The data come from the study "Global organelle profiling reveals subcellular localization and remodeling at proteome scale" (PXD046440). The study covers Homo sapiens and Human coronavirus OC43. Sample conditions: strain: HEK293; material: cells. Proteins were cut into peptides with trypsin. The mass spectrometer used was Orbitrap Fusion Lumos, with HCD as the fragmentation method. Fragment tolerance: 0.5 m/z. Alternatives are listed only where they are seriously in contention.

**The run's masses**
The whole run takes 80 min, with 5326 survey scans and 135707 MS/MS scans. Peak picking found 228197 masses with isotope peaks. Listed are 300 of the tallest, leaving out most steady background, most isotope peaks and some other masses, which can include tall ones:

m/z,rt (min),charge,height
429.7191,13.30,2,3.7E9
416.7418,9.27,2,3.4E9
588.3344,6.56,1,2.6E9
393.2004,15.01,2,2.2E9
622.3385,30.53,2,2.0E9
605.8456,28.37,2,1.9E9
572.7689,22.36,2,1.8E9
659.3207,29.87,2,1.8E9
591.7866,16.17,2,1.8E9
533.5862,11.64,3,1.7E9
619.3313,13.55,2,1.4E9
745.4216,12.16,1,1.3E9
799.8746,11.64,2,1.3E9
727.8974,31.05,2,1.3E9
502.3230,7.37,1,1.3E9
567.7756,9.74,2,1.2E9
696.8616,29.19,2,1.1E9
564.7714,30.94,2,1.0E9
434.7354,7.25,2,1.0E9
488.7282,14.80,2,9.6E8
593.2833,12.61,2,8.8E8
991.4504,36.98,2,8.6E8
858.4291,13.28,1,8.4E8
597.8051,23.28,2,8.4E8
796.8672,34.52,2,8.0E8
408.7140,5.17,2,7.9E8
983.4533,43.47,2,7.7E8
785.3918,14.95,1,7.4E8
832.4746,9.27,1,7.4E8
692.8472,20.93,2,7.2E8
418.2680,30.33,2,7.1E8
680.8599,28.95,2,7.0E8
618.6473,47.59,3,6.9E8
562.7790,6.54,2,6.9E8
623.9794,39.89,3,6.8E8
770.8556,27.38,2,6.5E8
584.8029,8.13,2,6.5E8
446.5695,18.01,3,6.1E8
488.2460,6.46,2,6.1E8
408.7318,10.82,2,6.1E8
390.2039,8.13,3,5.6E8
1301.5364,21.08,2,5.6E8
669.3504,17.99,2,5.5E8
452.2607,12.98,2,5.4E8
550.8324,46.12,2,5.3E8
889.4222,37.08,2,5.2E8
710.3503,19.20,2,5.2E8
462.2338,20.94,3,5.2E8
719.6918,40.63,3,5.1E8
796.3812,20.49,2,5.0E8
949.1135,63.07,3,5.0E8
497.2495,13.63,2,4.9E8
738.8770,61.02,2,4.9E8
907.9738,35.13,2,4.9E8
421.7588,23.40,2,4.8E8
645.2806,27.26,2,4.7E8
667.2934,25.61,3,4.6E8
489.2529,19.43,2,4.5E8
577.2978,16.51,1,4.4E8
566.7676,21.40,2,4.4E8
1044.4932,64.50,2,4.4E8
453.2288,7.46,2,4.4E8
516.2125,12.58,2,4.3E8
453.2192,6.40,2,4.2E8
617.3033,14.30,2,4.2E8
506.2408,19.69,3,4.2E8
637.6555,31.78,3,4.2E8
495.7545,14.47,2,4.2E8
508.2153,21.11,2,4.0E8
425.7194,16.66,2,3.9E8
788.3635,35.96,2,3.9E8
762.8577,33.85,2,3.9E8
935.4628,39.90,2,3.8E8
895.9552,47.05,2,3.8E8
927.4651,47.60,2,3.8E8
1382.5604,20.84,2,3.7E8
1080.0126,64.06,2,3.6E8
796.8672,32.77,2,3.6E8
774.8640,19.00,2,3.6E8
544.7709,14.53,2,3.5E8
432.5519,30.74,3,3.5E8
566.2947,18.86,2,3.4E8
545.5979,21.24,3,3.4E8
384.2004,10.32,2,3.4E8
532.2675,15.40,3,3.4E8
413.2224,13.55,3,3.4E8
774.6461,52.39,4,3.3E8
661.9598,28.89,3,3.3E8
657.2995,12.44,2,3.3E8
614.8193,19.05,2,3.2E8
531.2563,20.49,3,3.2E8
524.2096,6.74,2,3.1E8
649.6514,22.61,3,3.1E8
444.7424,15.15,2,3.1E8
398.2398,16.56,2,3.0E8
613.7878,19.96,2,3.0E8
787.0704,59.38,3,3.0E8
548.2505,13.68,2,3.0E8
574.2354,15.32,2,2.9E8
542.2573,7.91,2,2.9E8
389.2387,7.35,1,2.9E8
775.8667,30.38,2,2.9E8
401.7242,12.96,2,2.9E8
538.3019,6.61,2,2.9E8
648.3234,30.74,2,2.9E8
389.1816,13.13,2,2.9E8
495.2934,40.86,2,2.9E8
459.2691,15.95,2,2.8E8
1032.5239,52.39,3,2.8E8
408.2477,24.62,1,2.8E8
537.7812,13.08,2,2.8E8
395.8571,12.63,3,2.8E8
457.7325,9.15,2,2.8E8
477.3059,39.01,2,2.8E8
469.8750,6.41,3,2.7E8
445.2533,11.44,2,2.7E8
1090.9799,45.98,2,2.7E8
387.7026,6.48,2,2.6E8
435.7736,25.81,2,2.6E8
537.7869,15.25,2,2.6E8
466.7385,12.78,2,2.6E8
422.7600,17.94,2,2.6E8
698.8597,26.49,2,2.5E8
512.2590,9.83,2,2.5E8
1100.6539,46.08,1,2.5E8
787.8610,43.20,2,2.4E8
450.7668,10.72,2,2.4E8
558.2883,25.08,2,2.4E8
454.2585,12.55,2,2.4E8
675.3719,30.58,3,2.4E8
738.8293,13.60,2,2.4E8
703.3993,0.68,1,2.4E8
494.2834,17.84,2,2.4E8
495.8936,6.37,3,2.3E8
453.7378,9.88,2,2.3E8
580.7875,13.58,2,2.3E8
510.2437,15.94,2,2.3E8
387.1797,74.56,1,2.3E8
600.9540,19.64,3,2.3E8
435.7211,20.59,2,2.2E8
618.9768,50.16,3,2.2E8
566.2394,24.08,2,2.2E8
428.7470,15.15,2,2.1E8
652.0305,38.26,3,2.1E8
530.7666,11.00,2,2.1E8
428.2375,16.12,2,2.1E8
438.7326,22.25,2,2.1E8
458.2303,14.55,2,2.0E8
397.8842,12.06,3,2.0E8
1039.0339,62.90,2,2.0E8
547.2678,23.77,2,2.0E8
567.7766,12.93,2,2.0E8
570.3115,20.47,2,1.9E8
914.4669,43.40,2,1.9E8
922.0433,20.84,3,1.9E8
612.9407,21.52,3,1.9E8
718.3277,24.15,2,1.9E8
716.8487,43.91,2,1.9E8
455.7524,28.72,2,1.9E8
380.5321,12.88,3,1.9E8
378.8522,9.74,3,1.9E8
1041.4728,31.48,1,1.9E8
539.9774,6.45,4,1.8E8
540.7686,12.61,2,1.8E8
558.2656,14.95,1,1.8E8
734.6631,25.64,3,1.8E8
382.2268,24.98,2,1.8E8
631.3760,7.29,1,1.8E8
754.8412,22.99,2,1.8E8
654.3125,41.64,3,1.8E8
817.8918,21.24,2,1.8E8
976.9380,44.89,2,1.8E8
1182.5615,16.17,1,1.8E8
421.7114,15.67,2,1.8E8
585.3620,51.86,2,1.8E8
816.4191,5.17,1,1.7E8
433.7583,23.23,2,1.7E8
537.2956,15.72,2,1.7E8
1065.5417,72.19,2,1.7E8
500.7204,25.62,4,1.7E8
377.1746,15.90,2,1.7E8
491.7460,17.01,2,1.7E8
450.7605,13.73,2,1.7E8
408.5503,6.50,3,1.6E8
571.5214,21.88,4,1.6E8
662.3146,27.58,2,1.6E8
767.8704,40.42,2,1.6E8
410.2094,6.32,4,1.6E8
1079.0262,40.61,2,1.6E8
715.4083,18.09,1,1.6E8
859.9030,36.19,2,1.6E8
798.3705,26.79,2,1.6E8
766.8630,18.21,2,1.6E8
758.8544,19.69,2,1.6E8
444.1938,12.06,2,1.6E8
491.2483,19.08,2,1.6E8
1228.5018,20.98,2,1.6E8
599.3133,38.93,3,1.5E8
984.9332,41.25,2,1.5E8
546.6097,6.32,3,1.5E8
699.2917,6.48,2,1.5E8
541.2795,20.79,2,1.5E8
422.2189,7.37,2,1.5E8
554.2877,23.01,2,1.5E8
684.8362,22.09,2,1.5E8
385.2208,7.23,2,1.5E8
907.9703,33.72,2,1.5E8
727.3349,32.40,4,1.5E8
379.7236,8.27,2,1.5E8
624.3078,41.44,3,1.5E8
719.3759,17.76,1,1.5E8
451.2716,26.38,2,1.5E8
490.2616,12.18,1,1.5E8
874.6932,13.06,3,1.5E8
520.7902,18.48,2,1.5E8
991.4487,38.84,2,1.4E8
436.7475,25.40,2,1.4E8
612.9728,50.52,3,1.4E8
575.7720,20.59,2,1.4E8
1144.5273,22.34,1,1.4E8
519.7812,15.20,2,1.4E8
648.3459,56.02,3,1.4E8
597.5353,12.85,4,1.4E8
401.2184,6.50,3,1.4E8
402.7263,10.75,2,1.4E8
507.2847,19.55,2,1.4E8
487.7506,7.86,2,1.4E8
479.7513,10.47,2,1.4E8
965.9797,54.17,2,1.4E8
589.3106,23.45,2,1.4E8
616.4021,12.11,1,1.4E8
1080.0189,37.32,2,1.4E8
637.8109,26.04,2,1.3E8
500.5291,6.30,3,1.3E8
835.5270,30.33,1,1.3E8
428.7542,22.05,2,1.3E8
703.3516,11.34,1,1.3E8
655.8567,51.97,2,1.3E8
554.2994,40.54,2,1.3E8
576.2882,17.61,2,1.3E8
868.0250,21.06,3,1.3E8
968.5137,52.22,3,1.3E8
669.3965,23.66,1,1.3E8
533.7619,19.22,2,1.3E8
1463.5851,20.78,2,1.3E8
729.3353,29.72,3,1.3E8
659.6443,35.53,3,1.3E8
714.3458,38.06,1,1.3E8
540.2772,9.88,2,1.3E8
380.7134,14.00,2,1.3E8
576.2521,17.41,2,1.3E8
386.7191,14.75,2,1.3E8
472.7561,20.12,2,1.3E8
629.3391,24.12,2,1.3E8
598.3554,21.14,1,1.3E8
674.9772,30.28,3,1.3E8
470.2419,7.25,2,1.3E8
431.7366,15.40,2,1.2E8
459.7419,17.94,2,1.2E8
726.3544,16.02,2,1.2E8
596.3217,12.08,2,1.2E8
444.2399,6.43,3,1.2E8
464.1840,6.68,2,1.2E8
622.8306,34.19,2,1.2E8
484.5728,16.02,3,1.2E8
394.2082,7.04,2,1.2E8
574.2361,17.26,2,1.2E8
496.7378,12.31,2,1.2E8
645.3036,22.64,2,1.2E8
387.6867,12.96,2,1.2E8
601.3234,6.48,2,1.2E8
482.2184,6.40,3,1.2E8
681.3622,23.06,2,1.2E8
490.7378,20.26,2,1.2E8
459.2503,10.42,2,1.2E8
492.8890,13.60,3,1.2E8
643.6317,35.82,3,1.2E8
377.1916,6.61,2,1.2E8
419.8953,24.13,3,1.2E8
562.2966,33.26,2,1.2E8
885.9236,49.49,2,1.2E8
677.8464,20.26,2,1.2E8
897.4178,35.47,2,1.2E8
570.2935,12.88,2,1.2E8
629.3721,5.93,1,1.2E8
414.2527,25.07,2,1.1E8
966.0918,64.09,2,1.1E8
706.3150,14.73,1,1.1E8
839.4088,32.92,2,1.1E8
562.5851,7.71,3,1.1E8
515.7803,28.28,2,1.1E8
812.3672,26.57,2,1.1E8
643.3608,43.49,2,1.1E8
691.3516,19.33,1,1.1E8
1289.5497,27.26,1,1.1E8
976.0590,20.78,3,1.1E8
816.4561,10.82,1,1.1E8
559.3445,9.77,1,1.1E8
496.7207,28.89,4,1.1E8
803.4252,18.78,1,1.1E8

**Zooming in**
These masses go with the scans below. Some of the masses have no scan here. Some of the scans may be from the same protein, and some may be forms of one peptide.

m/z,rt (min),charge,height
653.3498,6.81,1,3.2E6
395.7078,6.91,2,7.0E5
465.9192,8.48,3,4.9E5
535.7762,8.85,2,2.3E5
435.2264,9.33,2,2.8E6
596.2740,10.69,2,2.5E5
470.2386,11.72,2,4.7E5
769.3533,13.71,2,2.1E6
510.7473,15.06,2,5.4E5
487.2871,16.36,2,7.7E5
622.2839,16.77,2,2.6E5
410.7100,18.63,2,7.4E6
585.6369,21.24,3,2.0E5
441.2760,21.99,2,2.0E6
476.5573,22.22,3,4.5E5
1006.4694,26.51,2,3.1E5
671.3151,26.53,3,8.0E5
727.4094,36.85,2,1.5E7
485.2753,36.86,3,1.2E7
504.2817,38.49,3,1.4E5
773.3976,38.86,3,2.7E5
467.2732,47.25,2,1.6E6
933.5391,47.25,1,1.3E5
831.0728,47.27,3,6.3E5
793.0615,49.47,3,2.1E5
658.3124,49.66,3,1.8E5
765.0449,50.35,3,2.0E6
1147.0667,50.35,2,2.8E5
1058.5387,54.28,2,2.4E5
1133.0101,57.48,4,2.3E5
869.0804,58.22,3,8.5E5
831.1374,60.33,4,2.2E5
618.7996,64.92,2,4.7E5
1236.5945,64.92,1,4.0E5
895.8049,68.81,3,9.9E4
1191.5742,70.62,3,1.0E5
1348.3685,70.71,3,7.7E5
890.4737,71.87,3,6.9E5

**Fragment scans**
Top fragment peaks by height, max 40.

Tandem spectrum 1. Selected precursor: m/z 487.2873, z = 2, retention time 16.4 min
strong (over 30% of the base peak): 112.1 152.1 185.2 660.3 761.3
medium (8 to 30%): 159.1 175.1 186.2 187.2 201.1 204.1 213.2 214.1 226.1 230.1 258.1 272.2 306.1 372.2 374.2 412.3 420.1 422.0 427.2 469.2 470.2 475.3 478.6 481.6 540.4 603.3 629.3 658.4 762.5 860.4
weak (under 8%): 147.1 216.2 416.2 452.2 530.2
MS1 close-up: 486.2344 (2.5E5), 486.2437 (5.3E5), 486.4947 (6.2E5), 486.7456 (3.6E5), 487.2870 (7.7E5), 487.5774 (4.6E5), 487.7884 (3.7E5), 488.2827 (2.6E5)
Best candidate: IVTGGATGIGK
Confidence: 99%
From: Peroxisomal trans-2-enoyl-CoA reductase (PECR, Q9BY49)
Ions assigned:
ion	m/z
y1	147.1
a2	185.2
y2	204.1
b2	213.2
y4	374.2
y5	475.3
y7	603.3
a8	629.3
y8	660.3
y9	761.3
y9+i	762.5
y10	860.4

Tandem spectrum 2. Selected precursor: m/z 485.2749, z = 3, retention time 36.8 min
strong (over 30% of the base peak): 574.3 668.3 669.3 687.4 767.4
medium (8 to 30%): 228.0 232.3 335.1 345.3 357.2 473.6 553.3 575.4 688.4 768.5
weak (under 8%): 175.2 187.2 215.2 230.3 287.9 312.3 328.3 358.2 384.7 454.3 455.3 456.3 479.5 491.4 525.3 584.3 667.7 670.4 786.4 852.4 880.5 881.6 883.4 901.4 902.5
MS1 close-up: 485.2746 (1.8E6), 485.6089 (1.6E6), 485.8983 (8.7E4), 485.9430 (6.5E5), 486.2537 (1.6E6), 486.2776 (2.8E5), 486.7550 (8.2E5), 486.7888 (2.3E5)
Best candidate: REAPVDVLTQIGR
Confidence: 99%
From: Voltage-gated monoatomic cation channel TMEM109 (TMEM109, Q9BVC6)
Ions assigned:
ion	m/z
y1	175.2
y2-NH3	215.2
y2	232.3
y3-NH3	328.3
b6^2 or y6-H2O^2	335.1
y3	345.3
b3	357.2
b3+i	358.2
b4	454.3
y4-NH3	456.3
b9^2	491.4
a5	525.3
b5	553.3
y5	574.3
y5+i	575.4
b6	668.3
b6+i	669.3
y6	687.4
y6+i	688.4
b7	767.4
b7+i	768.5
y7	786.4
b8	880.5
b8+i	881.6
y8	901.4
y8+i	902.5

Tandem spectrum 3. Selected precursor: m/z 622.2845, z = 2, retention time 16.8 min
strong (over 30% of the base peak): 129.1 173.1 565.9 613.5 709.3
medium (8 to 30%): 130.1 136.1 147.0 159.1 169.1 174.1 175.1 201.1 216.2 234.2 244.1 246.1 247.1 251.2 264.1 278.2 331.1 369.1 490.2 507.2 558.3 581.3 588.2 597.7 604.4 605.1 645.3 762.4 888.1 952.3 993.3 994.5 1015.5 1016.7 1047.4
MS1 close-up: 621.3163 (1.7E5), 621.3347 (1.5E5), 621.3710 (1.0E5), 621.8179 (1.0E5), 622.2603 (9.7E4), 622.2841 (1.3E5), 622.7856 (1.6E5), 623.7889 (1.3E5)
Best candidate: IHEDELNDMK
Confidence: 99%
From: Cell cycle progression protein 1 (CCPG1, Q9ULG6)
Ions assigned:
ion	m/z
y1-H2O	129.1
y1	147.0
b2	251.2
y2	278.2
b6^2	369.1
y4-NH3	490.2
y4	507.2
y9^2	565.9
parent-H2O^2	613.5
a6	709.3
y8	993.3
y8+i	994.5

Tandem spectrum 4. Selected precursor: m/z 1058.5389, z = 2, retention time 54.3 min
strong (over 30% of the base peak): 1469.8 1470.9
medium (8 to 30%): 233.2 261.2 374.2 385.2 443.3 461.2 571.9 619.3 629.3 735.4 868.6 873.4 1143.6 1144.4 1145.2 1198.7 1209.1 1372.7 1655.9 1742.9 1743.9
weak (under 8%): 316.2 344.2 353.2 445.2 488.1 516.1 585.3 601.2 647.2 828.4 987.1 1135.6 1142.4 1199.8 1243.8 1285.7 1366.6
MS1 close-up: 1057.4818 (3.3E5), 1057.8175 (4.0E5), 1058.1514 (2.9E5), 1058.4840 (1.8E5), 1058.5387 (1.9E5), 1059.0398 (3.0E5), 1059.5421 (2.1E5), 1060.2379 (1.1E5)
Best candidate: PYISWPSSGGSEPSVTVPLR
Confidence: 99%
From: Serine/threonine-protein kinase MRCK beta (CDC42BPB, Q9Y5S2)
Ions assigned:
ion	m/z
a2	233.2
b2	261.2
b3	374.2
y3	385.2
b4-H2O	443.3
b4	461.2
y5	585.3
a5	619.3
b5-H2O	629.3
b5	647.2
y15^2	735.4
y16^2	828.4
y8	868.6
y12	1198.7
y12+i	1199.8
y13	1285.7
y14	1372.7
y15	1469.8
y15+i	1470.9
y16	1655.9
y17	1742.9
y17+i	1743.9

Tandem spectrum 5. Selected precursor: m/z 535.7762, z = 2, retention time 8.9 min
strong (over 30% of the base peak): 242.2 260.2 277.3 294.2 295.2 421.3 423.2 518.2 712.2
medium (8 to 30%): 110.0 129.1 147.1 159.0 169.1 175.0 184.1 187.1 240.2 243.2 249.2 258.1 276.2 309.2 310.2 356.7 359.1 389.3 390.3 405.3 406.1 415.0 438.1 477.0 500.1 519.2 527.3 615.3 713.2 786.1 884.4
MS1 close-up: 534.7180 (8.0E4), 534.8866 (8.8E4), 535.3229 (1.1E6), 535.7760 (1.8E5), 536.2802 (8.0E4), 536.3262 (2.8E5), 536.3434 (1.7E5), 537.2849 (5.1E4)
Best candidate: VSATPGPADQK
Confidence: 98%
From: Centrosome-associated protein ALMS1 (ALMS1, Q8TCU4)
Ions assigned:
ion	m/z
y1-H2O	129.1
y1	147.1
a2	159.0
b2-H2O	169.1
b2	187.1
b3-H2O	240.2
b3	258.1
y7^2	356.7
b4	359.1
y3	390.3
b5-H2O	438.1
y6	615.3
y7	712.2
y7+i	713.2
y9	884.4

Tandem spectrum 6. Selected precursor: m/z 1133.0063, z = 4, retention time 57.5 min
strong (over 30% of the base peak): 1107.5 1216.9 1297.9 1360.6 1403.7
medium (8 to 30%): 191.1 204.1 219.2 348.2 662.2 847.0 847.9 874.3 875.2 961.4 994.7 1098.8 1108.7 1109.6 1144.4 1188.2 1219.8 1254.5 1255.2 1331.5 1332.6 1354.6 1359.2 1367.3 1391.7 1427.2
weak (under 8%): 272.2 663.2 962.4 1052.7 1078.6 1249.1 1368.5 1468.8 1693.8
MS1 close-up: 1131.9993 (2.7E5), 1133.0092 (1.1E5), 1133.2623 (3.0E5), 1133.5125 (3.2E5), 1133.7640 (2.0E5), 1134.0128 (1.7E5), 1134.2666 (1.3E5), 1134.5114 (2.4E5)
Best candidate: unidentified

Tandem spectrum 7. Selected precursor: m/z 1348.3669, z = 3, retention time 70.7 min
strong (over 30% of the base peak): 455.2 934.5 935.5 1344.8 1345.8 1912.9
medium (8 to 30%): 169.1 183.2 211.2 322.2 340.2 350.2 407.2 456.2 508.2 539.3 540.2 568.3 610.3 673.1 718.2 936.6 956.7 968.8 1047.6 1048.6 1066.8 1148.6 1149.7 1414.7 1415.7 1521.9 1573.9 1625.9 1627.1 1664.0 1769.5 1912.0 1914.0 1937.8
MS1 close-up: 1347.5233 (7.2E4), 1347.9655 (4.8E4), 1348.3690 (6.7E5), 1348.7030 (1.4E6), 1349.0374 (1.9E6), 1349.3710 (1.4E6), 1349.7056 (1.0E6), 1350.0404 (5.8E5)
Best candidate: YWGTPIPIVHC[Carbamidomethyl]PVC[Carbamidomethyl]GPTPVPLEDLPVTLPNIASFTGK
Confidence: 90%
From: Leucine--tRNA ligase, mitochondrial (LARS2, Q15031)
Ions assigned:
ion	m/z
a2	322.2
b2	350.2
b3	407.2
b4	508.2
y5	539.3
y6	610.3
y13^2	673.1
y9	934.5
y9+i	935.5
y18^2	956.7
b17^2	968.8
y10	1047.6
y10+i	1048.6
b19^2	1066.8
y11	1148.6
y11+i	1149.7
y13	1344.8

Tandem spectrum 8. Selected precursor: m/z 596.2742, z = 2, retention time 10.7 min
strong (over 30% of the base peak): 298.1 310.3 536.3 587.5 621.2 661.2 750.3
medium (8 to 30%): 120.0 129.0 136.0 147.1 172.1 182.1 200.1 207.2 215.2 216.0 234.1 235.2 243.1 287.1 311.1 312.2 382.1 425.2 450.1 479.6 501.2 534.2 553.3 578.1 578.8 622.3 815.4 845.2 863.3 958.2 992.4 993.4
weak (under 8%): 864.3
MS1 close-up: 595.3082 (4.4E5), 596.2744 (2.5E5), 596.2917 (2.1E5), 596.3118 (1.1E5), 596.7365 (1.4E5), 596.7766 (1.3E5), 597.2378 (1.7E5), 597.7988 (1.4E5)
Best candidate: QAELESAQC[Carbamidomethyl]R
Confidence: 99%
From: E3 ubiquitin-protein ligase RFWD3 (RFWD3, Q6PCD5)
Ions assigned:
ion	m/z
a2	172.1
b2-H2O	182.1
b2	200.1
b4-NH3	425.2
y4	534.2
b5-H2O	553.3
parent-H2O^2	587.5
y5	621.2
y5+i	622.3
y6	750.3
y7	863.3
y7+i	864.3
y8	992.4
y8+i	993.4

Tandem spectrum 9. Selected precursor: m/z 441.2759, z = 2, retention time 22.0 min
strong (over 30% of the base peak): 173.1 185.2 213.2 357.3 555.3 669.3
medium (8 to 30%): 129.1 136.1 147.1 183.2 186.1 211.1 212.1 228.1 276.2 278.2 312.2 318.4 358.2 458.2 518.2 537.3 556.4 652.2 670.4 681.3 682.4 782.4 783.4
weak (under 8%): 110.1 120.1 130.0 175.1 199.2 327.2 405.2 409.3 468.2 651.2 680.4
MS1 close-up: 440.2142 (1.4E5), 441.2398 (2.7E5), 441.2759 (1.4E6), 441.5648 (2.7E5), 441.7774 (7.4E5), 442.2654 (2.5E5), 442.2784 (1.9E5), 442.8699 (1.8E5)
Best candidate: VLNPTPIK
Confidence: 99%
From: Rho-related GTP-binding protein RhoG (RHOG, P84095)
Ions assigned:
ion	m/z
y1-H2O	129.1
y1	147.1
a2	185.2
b2	213.2
y5^2	278.2
b3	327.2
y3	357.3
y3+i	358.2
y4	458.2
y5-H2O	537.3
y5	555.3
y5+i	556.4
y6-H2O	651.2
y6-NH3	652.2
y6	669.3
y6+i	670.4
y7	782.4
y7+i	783.4

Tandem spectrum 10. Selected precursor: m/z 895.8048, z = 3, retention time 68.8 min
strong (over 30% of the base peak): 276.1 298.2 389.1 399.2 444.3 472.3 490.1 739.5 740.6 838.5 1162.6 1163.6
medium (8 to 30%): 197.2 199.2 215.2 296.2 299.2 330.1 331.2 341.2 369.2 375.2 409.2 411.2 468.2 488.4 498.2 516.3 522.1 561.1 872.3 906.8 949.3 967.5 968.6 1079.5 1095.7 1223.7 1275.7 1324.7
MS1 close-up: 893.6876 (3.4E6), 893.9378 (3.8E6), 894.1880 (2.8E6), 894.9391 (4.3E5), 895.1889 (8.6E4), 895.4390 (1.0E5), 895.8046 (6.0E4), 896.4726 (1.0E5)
Best candidate: DC[Carbamidomethyl]LTPVMAVNM[Oxidation]LTQQEVPVVILAK
Confidence: 50%
Also possible: DC[Carbamidomethyl]LTPVM[Oxidation]AVNMLTQQEVPVVILAK, probability 35%
From: Leucine--tRNA ligase, mitochondrial (LARS2, Q15031)
Ions assigned (top candidate):
ion	m/z
b2	276.1
y3	331.2
b3	389.1
b7^2	409.2
y4	444.3
b4	490.1
y7	739.5
y7+i	740.6
y8	838.5
y9	967.5
y9+i	968.6
y10	1095.7
y11	1223.7
y12	1324.7

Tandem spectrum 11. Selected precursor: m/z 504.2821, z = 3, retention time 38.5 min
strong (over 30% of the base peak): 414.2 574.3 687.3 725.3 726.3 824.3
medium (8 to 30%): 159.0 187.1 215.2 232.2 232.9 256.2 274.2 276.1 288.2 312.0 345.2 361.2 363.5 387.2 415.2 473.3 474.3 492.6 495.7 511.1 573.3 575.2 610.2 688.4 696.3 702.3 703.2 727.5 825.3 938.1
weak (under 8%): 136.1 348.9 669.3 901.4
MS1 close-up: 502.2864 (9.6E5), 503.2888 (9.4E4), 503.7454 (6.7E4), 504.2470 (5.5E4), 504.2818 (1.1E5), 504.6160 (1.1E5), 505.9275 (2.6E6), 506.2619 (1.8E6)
Relative to scan 2, the neutral mass is about 57.02 Da heavier. Shared peaks include scan 2's y2, y3, y5, y6 and y8. Moved by the same mass: that scan's b3 to 414.2, b5 to 610.2, b6 to 725.3, b7 to 824.3.
Best candidate: [Carbamidomethyl]-REAPVDVLTQIGR
Confidence: 65%
From: Voltage-gated monoatomic cation channel TMEM109 (TMEM109, Q9BVC6), if the peptide is right
Ions assigned:
ion	m/z
y2	232.2
b4^2	256.2
y3	345.2
b6^2	363.5
b3	414.2
b3+i	415.2
y4	473.3
b4 or b9-H2O^2	511.1
y5	574.3
y5+i	575.2
b5	610.2
y6	687.3
y6+i	688.4
b6	725.3
b6+i	726.3
b7	824.3
b7+i	825.3
y8	901.4

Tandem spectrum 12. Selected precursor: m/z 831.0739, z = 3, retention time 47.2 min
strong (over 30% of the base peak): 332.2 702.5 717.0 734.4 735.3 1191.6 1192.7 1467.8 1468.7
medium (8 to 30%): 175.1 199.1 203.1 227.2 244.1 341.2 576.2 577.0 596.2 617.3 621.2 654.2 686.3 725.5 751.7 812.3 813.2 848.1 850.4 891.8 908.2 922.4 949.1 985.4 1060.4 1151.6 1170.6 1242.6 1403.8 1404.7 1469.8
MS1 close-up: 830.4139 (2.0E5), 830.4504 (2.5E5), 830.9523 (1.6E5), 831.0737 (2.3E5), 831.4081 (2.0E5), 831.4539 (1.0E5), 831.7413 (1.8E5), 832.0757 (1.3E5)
Best candidate: MAEYTNSAGVPSLNAALM[Oxidation]HTLQR
Confidence: 99%
From: Golgi SNAP receptor complex member 1 (GOSR1, O95249)
Ions assigned:
ion	m/z
y1	175.1
b2	203.1
b3	332.2
b5	596.2
y12^2	686.3
y13-H2O^2	725.5
y13^2	734.4
y15^2	812.3
y16^2	848.1
b8-H2O	850.4
y17^2	891.8
y8	985.4
y10	1170.6
y13	1467.8

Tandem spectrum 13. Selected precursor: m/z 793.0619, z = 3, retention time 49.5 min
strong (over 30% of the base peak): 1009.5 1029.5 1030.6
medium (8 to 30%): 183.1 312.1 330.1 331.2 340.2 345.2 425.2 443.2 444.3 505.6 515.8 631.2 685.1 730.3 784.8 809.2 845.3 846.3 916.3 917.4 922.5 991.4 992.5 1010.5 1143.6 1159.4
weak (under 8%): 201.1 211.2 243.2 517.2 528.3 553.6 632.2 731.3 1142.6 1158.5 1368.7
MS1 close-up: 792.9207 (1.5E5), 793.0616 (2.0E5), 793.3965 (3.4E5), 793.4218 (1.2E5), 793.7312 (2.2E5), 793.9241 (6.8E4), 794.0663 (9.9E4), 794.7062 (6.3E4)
Best candidate: HLGSQGGGDLSPLELADVNGDGLR
Confidence: 99%
From: Protein FAM234B (FAM234B, A2RU67)
Ions assigned:
ion	m/z
y3	345.2
y4-NH3	443.2
y4-NH3+i	444.3
b11^2	505.6
y5	517.2
b12^2	553.6
y6	631.2
y6+i	632.2
y13^2	685.1
y7	730.3
y15^2	784.8
b9	809.2
y8	845.3
y8+i	846.3
y9	916.3
y9+i	917.4
b11-H2O	991.4
b11-H2O+i	992.5
b11	1009.5
b11+i	1010.5
y10	1029.5
y11	1158.5
y13	1368.7

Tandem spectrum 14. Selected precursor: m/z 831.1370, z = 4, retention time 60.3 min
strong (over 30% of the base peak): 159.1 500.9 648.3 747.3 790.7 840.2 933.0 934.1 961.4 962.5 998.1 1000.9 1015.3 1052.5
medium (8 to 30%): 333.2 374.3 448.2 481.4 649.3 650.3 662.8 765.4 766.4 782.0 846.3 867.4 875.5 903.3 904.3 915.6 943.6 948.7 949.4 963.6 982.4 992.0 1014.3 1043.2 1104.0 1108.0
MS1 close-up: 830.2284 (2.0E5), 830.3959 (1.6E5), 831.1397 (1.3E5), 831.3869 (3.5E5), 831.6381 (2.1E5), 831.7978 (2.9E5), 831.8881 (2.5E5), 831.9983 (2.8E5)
Best candidate: YTDPHNPHSPFNTAVADYWM[Oxidation]PVDLYIGGK
Confidence: 90%
From: Leucine--tRNA ligase, mitochondrial (LARS2, Q15031)
Ions assigned:
ion	m/z
immonium W	159.1
y4	374.3
y9^2	481.4
y7	765.4
b14^2	790.7
b15^2	840.2
y8-H2O	846.3
b16^2	875.5
b17^2	933.0
y9	961.4
y9+i	962.5
y18^2	1015.3

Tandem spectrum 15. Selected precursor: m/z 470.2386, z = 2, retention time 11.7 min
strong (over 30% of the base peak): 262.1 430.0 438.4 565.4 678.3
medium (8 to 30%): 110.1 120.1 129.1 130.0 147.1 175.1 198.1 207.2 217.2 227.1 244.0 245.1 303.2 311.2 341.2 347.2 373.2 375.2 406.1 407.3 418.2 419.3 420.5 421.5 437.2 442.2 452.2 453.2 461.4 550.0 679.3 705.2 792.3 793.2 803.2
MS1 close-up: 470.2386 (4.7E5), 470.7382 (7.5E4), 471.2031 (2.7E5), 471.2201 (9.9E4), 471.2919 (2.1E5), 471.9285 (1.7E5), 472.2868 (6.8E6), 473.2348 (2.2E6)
Best candidate: M[Oxidation]NIFDRK
Confidence: 99%
From: Bax inhibitor 1 (TMBIM6, P55061)
Ions assigned:
ion	m/z
y1-H2O	129.1
y1	147.1
b2-H2O	244.0
b2	262.1
y2	303.2
a3	347.2
b3	375.2
y3	418.2
parent-H2O^2	461.4
y4	565.4
y5	678.3
y5+i	679.3
y6	792.3

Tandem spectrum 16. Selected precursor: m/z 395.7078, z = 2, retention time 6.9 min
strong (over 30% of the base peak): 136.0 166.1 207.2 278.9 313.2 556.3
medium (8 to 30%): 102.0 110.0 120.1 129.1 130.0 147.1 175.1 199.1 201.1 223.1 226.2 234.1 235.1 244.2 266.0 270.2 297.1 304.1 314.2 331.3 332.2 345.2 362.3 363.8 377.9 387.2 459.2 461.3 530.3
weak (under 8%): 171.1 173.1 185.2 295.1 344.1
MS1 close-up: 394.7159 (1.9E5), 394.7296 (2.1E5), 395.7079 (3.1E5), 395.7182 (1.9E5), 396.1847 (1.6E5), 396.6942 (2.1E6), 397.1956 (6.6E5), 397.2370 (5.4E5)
Best candidate: AYPQSPK
Confidence: 99%
From: MAP7 domain-containing protein 2 (MAP7D2, Q96T17)
Ions assigned:
ion	m/z
immonium Y	136.0
y1	147.1
a2	207.2
y2-H2O	226.2
b2	235.1
y2	244.2
y5^2	278.9
a3	304.1
y3-H2O	313.2
y3	331.3
y4	459.2
b5-NH3	530.3
y5	556.3

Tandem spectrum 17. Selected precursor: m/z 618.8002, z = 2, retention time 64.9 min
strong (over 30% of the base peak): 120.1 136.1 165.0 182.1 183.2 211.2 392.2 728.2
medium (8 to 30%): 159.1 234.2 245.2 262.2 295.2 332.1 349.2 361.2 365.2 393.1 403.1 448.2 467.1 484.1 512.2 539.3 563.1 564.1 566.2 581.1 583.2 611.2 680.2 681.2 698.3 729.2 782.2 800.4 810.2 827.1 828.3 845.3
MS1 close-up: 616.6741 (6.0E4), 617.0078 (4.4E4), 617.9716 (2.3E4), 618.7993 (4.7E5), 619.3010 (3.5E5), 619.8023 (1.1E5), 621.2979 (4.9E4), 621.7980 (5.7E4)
Best candidate: YSNFVSFPLY
Confidence: 99%
From: Heat shock protein 75 kDa, mitochondrial (TRAP1, Q12931)
Ions assigned:
ion	m/z
immonium F	120.1
y1	182.1
y2	295.2
b3	365.2
y3	392.2
y3+i	393.1
a4	484.1
b4	512.2
y4	539.3
a5	583.2
b5	611.2
b6	698.3
b7-NH3	828.3
b7	845.3

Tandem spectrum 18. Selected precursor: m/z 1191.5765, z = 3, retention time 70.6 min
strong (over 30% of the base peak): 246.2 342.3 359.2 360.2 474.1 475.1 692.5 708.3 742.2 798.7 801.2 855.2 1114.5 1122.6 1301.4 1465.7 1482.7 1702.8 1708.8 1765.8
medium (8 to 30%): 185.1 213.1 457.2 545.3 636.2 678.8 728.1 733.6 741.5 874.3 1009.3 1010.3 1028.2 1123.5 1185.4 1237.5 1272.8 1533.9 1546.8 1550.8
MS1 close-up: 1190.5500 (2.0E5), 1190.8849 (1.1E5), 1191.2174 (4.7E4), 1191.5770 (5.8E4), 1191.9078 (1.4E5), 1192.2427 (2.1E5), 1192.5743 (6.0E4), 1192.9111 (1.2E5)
Best candidate: DPFNPFELTNHAVLLVGYGTDSASGM[Oxidation]DYWIVK
Confidence: 90%
From: Dipeptidyl peptidase 1 (CTSC, P53634)
Ions assigned:
ion	m/z
a2	185.1
b2	213.1
y2	246.2
y3	359.2
b3	360.2
b4-NH3	457.2
b4	474.1
y4	545.3
b12^2	692.5
y5	708.3
b13^2	742.2
b14^2	798.7
b15^2 or y15^2	855.2
y16-H2O^2	874.3
y9	1114.5
y10 or b22-H2O^2	1185.4
b13	1482.7
y15	1708.8
y16	1765.8

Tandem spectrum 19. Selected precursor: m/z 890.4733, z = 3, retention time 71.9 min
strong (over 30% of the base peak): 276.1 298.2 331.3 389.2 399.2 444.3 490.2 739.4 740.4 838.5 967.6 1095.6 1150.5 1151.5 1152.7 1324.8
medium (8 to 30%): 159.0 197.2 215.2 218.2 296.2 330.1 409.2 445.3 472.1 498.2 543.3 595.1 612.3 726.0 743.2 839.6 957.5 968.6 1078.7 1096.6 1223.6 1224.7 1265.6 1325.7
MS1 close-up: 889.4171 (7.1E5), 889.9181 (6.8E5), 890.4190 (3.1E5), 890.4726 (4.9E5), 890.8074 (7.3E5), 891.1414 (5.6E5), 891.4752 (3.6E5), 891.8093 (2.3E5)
Best candidate: DC[Carbamidomethyl]LTPVMAVNMLTQQEVPVVILAK
Confidence: 99%
From: Leucine--tRNA ligase, mitochondrial (LARS2, Q15031)
Ions assigned:
ion	m/z
y2	218.2
b2	276.1
y3	331.3
b3	389.2
b7^2	409.2
y4	444.3
b4-H2O	472.1
b4	490.2
y5	543.3
y7	739.4
y7+i	740.4
y8	838.5
y8+i	839.6
y9	967.6
y9+i	968.6
y10-NH3	1078.7
y10	1095.6
y10+i	1096.6
y11	1223.6
y12	1324.8
y12+i	1325.7

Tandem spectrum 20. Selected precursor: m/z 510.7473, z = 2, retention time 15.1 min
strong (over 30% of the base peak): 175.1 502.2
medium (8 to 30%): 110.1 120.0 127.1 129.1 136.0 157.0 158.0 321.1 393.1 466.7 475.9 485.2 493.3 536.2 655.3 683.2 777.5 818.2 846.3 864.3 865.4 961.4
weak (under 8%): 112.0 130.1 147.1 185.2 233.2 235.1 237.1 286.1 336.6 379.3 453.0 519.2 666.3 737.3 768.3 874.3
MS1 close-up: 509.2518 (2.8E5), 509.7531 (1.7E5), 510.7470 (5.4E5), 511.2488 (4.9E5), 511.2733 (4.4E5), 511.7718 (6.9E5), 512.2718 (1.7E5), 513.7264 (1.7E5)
Best candidate: RSYEFYR
Confidence: 99%
From: Vezatin (VEZT, Q9HBM0)
Ions assigned:
ion	m/z
immonium F	120.0
a1	129.1
immonium Y	136.0
y1-H2O	157.0
y1-NH3	158.0
y1	175.1
y2-NH3	321.1
a3	379.3
y3	485.2
b4-NH3	519.2
b4	536.2
b5-NH3	666.3
b5	683.2
b6	846.3
y6	864.3
y6+i	865.4

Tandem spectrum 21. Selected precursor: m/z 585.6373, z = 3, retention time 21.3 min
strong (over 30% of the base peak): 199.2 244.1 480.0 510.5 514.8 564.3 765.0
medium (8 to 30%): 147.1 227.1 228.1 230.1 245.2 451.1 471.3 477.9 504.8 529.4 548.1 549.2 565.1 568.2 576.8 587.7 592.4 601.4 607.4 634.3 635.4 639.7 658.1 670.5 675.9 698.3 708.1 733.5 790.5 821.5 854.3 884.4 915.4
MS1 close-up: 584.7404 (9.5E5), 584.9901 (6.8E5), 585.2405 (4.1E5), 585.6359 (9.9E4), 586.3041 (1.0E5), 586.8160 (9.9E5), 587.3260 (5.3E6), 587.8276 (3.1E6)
Best candidate: IINHAAGSHGVSGIFM[Oxidation]K
Confidence: 99%
From: Endoplasmic reticulum-Golgi intermediate compartment protein 2 (ERGIC2, Q96RQ1)
Ions assigned:
ion	m/z
y1	147.1
a2	199.2
b2	227.1
b9^2	451.1
b10^2	480.0
y15^3	510.5
b11^2	529.4
y16^3	548.1
b5	549.2
y11^2	568.2
b13-H2O^2 or a6	592.4
b13^2	601.4
y13^2	639.7
b14^2	658.1
y6	698.3
y14^2	708.1
y15^2	765.0
y16^2	821.5
y8	854.3

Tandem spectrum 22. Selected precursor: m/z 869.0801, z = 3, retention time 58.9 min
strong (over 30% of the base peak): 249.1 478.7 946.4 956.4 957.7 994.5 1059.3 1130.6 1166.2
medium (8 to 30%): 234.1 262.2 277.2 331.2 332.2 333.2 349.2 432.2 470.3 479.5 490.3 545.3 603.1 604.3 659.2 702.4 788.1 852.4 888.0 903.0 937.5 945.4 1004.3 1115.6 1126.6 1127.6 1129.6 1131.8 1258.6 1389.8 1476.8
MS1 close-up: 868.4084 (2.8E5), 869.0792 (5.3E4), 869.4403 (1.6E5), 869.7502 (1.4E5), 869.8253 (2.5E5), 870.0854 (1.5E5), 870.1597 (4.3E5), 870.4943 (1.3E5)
Best candidate: GM[Oxidation]QVINPM[Oxidation]GWDAFGLPAENAAVER
Confidence: 90%
From: Leucine--tRNA ligase, mitochondrial (LARS2, Q15031)
Ions assigned:
ion	m/z
b4	432.2
y9^2	478.7
y5 or b5	545.3
y6 or b6	659.2
y7	788.1
y16^2	852.4
b8	903.0
y9	956.4
y11	1126.6
y11+i	1127.6

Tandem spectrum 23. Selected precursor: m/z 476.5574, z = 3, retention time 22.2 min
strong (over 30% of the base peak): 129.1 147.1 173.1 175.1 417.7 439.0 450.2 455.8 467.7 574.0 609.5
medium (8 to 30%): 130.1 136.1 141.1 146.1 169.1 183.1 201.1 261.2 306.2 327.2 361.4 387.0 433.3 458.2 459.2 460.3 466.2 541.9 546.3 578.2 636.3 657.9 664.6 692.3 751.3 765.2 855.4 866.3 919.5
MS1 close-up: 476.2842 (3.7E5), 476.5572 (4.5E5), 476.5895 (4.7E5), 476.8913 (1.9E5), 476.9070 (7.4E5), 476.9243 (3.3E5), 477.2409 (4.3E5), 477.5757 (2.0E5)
Best candidate: EDC[Carbamidomethyl]IHQVELER
Confidence: 98%
From: Centrosomal protein of 120 kDa (CEP120, Q8N960)
Ions assigned:
ion	m/z
y1	175.1
b3-H2O or y6^2	387.0
y7^2	455.8
y4	546.3
b6-H2O	765.2

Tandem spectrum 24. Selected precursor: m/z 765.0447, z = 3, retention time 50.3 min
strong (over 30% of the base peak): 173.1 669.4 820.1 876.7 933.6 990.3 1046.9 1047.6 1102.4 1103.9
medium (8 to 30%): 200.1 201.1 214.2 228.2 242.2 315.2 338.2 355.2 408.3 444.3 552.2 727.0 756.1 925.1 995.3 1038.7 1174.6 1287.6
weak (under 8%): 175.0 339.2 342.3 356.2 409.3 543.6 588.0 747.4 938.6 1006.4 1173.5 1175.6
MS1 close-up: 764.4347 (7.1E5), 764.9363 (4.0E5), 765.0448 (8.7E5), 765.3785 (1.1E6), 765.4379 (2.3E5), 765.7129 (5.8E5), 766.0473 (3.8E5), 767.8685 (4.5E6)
Best candidate: TVNLNLWDTAGQEEYDRLR
Confidence: 99%
From: Rho-related GTP-binding protein RhoG (RHOG, P84095)
Ions assigned:
ion	m/z
a2	173.1
y1	175.0
b2	201.1
b3	315.2
y3	444.3
y11^2	669.4
y12^2	727.0
y13^2	820.1
y14^2	876.7
y15^2	933.6
b8-H2O	938.6
y16^2	990.3
y17^2	1046.9

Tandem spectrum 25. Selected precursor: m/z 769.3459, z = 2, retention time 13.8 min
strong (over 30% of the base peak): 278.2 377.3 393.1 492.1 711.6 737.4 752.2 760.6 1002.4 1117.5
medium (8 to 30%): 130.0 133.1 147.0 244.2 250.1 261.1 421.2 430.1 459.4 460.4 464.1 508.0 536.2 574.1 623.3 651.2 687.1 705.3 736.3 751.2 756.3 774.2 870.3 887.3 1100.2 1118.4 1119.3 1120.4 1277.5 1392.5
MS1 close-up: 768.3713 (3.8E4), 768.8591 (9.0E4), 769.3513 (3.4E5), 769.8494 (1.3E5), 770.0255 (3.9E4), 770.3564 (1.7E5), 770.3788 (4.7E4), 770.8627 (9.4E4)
Best candidate: RSSENLSLDDC[Carbamidomethyl]NK
Confidence: 99%
From: MAP7 domain-containing protein 2 (MAP7D2, Q96T17)
Ions assigned:
ion	m/z
y1-NH3	130.0
y1	147.0
b2	244.2
y2	261.1
y3	421.2
b4	460.4
y4	536.2
b5	574.1
y5	651.2
b7-H2O	756.3
parent-H2O^2	760.6
b8	887.3
b9	1002.4
b10	1117.5
b10+i	1118.4
b11	1277.5

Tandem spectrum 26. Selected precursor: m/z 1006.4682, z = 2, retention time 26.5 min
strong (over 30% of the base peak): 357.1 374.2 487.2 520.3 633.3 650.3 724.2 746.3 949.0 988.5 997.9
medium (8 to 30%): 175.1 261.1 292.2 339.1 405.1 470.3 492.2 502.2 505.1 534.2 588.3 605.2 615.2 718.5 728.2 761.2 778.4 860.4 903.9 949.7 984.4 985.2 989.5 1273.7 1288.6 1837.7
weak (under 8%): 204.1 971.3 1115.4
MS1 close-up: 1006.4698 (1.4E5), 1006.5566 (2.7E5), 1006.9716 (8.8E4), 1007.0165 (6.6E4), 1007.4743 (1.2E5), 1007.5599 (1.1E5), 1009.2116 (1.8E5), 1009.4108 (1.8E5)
Best candidate: DRYSSDTTPLLNGSSQDR
Confidence: 90%
From: Golgi SNAP receptor complex member 1 (GOSR1, O95249)
Ions assigned:
ion	m/z
y1	175.1
y4-H2O	487.2
y4 or b4-NH3	505.1
b6	724.2
y14^2 or y7-NH3	746.3
y17^2	949.0
y9-H2O	971.3
parent-H2O^2	997.9
y12	1288.6
b17	1837.7

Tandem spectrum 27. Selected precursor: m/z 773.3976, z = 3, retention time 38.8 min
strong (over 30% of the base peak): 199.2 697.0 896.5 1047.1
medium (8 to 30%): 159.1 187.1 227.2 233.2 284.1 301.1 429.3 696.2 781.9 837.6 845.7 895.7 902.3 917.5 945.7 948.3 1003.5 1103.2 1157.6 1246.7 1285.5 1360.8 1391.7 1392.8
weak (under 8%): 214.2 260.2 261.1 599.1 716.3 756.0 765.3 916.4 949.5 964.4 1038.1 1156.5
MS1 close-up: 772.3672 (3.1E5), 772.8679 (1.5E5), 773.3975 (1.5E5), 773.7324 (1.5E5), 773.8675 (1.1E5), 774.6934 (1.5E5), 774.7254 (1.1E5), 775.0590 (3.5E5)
Best candidate: ILSDVTQGLPHAHSAC[Carbamidomethyl]LEELK
Confidence: 99%
From: Vezatin (VEZT, Q9HBM0)
Ions assigned:
ion	m/z
a2	199.2
b2	227.2
y2	260.2
b4	429.3
y12^2	696.2
y14^2	781.9
y15^2	845.7
y16^2	895.7
y17^2	945.7
y20^2	1103.2
y10	1157.6
y12	1391.7

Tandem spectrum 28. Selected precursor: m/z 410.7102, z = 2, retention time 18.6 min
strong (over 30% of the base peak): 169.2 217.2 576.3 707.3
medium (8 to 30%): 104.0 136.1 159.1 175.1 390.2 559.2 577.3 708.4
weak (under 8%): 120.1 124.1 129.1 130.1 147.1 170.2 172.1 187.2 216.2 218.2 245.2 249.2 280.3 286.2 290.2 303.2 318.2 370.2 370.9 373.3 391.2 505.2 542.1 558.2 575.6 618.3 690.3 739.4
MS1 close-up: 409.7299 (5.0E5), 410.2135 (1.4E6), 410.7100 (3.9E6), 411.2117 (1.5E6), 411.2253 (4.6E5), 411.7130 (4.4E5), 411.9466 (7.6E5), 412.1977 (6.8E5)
Best candidate: no peptide assigned

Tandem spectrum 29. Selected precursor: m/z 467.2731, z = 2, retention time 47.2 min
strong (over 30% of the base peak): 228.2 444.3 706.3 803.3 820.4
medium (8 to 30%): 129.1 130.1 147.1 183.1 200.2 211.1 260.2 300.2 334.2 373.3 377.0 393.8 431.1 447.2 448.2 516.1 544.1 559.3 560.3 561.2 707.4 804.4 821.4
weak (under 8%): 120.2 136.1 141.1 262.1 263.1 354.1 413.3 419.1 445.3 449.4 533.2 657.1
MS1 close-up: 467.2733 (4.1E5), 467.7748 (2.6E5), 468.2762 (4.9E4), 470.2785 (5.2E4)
Best candidate: INFDALLK
Confidence: 99%
From: Bax inhibitor 1 (TMBIM6, P55061)
Ions assigned:
ion	m/z
immonium F	120.2
y1-H2O	129.1
y1	147.1
a2	200.2
b2-NH3	211.1
b2	228.2
y2	260.2
y3	373.3
y4	444.3
y4+i	445.3
a5	533.2
b5-NH3	544.1
y5	559.3
y5+i	560.3
b5	561.2
y6	706.3
y6+i	707.4
y7	820.4
y7+i	821.4

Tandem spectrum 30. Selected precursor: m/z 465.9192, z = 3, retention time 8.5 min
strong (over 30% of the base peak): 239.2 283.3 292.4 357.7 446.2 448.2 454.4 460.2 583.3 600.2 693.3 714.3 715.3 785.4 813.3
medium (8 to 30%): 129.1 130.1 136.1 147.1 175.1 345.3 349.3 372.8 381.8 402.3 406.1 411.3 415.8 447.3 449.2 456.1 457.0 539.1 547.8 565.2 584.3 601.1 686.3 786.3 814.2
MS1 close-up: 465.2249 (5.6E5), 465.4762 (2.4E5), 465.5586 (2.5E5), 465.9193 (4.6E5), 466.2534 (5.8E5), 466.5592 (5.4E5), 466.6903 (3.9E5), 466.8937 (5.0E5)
Best candidate: SRELNNVHTAVR
Confidence: 99%
From: Vezatin (VEZT, Q9HBM0)
Ions assigned:
ion	m/z
y1	175.1
y5^2	292.4
y3	345.3
b6^2	357.7
y4	446.2
y4+i	447.3
y8^2	456.1
parent-H2O^3	460.2
y5-H2O	565.2
y5	583.3
y5+i	584.3
b5	600.2
b5+i	601.1
b6	714.3
b6+i	715.3
b7	813.3
b7+i	814.2

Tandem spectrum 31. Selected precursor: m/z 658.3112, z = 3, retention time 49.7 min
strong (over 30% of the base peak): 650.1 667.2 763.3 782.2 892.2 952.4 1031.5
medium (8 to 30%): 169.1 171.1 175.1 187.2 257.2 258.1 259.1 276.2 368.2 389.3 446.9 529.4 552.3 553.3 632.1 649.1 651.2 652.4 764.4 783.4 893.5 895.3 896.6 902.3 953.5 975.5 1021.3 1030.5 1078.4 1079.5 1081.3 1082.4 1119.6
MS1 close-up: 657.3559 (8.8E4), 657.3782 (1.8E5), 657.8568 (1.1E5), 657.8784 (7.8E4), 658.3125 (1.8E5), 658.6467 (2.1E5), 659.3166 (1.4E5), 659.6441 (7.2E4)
Best candidate: DGPHGSVLEEGLDDYLTR
Confidence: 99%
From: Centrosomal protein of 120 kDa (CEP120, Q8N960)
Ions assigned:
ion	m/z
y1	175.1
b6^2 or y2	276.2
y3	389.3
b9^2	446.9
y4	552.3
y4+i	553.3
y5-H2O	649.1
b7	650.1
b7+i	651.2
parent-H2O^3	652.4
y5	667.2
b8	763.3
b8+i	764.4
y6	782.2
y6+i	783.4
b9	892.2
y7	895.3
y8	952.4
y8+i	953.5
b10	1021.3
b11	1078.4
b11+i	1079.5
y9	1081.3

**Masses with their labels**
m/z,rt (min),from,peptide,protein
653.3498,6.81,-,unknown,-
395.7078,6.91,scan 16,AYPQSPK,MAP7D2
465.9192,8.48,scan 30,SRELNNVHTAVR,VEZT
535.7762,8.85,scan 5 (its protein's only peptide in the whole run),VSATPGPADQK,ALMS1 (rests on one peptide)
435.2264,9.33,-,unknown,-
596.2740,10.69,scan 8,QAELESAQC[Carbamidomethyl]R,RFWD3
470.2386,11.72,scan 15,M[Oxidation]NIFDRK,TMBIM6
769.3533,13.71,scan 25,RSSENLSLDDC[Carbamidomethyl]NK,MAP7D2
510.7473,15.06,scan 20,RSYEFYR,VEZT
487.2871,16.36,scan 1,IVTGGATGIGK,PECR
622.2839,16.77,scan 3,IHEDELNDMK,CCPG1
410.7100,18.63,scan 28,unknown,-
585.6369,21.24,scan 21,IINHAAGSHGVSGIFM[Oxidation]K,ERGIC2
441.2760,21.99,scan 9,VLNPTPIK,RHOG
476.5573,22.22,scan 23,EDC[Carbamidomethyl]IHQVELER,CEP120
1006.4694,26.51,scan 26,DRYSSDTTPLLNGSSQDR,GOSR1
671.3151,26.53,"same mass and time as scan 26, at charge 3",DRYSSDTTPLLNGSSQDR,GOSR1
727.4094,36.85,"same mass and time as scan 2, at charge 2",REAPVDVLTQIGR,TMEM109
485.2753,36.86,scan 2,REAPVDVLTQIGR,TMEM109
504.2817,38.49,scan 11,[Carbamidomethyl]-REAPVDVLTQIGR (uncertain),"TMEM109, if the peptide is right"
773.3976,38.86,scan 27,ILSDVTQGLPHAHSAC[Carbamidomethyl]LEELK,VEZT
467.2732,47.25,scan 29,INFDALLK,TMBIM6
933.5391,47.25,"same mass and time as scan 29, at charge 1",INFDALLK,TMBIM6
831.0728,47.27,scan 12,MAEYTNSAGVPSLNAALM[Oxidation]HTLQR,GOSR1
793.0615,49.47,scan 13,HLGSQGGGDLSPLELADVNGDGLR,FAM234B
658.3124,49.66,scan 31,DGPHGSVLEEGLDDYLTR,CEP120
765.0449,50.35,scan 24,TVNLNLWDTAGQEEYDRLR,RHOG
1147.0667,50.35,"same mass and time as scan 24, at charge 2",TVNLNLWDTAGQEEYDRLR,RHOG
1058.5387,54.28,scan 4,PYISWPSSGGSEPSVTVPLR,CDC42BPB
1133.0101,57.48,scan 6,unknown,-
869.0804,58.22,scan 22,GM[Oxidation]QVINPM[Oxidation]GWDAFGLPAENAAVER,LARS2
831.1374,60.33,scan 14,YTDPHNPHSPFNTAVADYWM[Oxidation]PVDLYIGGK,LARS2
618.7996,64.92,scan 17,YSNFVSFPLY,TRAP1
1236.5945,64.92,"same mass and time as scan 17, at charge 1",YSNFVSFPLY,TRAP1
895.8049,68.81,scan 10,DC[Carbamidomethyl]LTPVMAVNM[Oxidation]LTQQEVPVVILAK (site uncertain),LARS2
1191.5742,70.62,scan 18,DPFNPFELTNHAVLLVGYGTDSASGM[Oxidation]DYWIVK,CTSC
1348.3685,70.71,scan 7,YWGTPIPIVHC[Carbamidomethyl]PVC[Carbamidomethyl]GPTPVPLEDLPVTLPNIASFTGK,LARS2
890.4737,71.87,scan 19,DC[Carbamidomethyl]LTPVMAVNMLTQQEVPVVILAK,LARS2

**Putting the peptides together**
- Scans 7, 10, 14, 19 and 22: 4 peptides of Leucine--tRNA ligase, mitochondrial (LARS2, Q15031). These scans cover residues 119-142, 340-363, 454-490 and 533-561 of its 903 residues.
- Scans 9 and 24: 2 peptides of Rho-related GTP-binding protein RhoG (RHOG, P84095). These scans cover residues 50-68 and 176-183 of its 191 residues.
- Scans 12 and 26: 2 peptides of Golgi SNAP receptor complex member 1 (GOSR1, O95249). These scans cover residues 48-65 and 88-110 of its 250 residues.
- Scans 15 and 29: 2 peptides of Bax inhibitor 1 (TMBIM6, P55061). These scans cover residues 1-15 of its 237 residues.
- Scans 16 and 25: 2 peptides of MAP7 domain-containing protein 2 (MAP7D2, Q96T17). These scans cover residues 300-306 and 701-713 of its 732 residues.
- Scans 20, 27 and 30: 3 peptides of Vezatin (VEZT, Q9HBM0). These scans cover residues 373-400 and 420-431 of its 779 residues.
- Scans 23 and 31: 2 peptides of Centrosomal protein of 120 kDa (CEP120, Q8N960). These scans cover residues 760-770 and 930-947 of its 986 residues.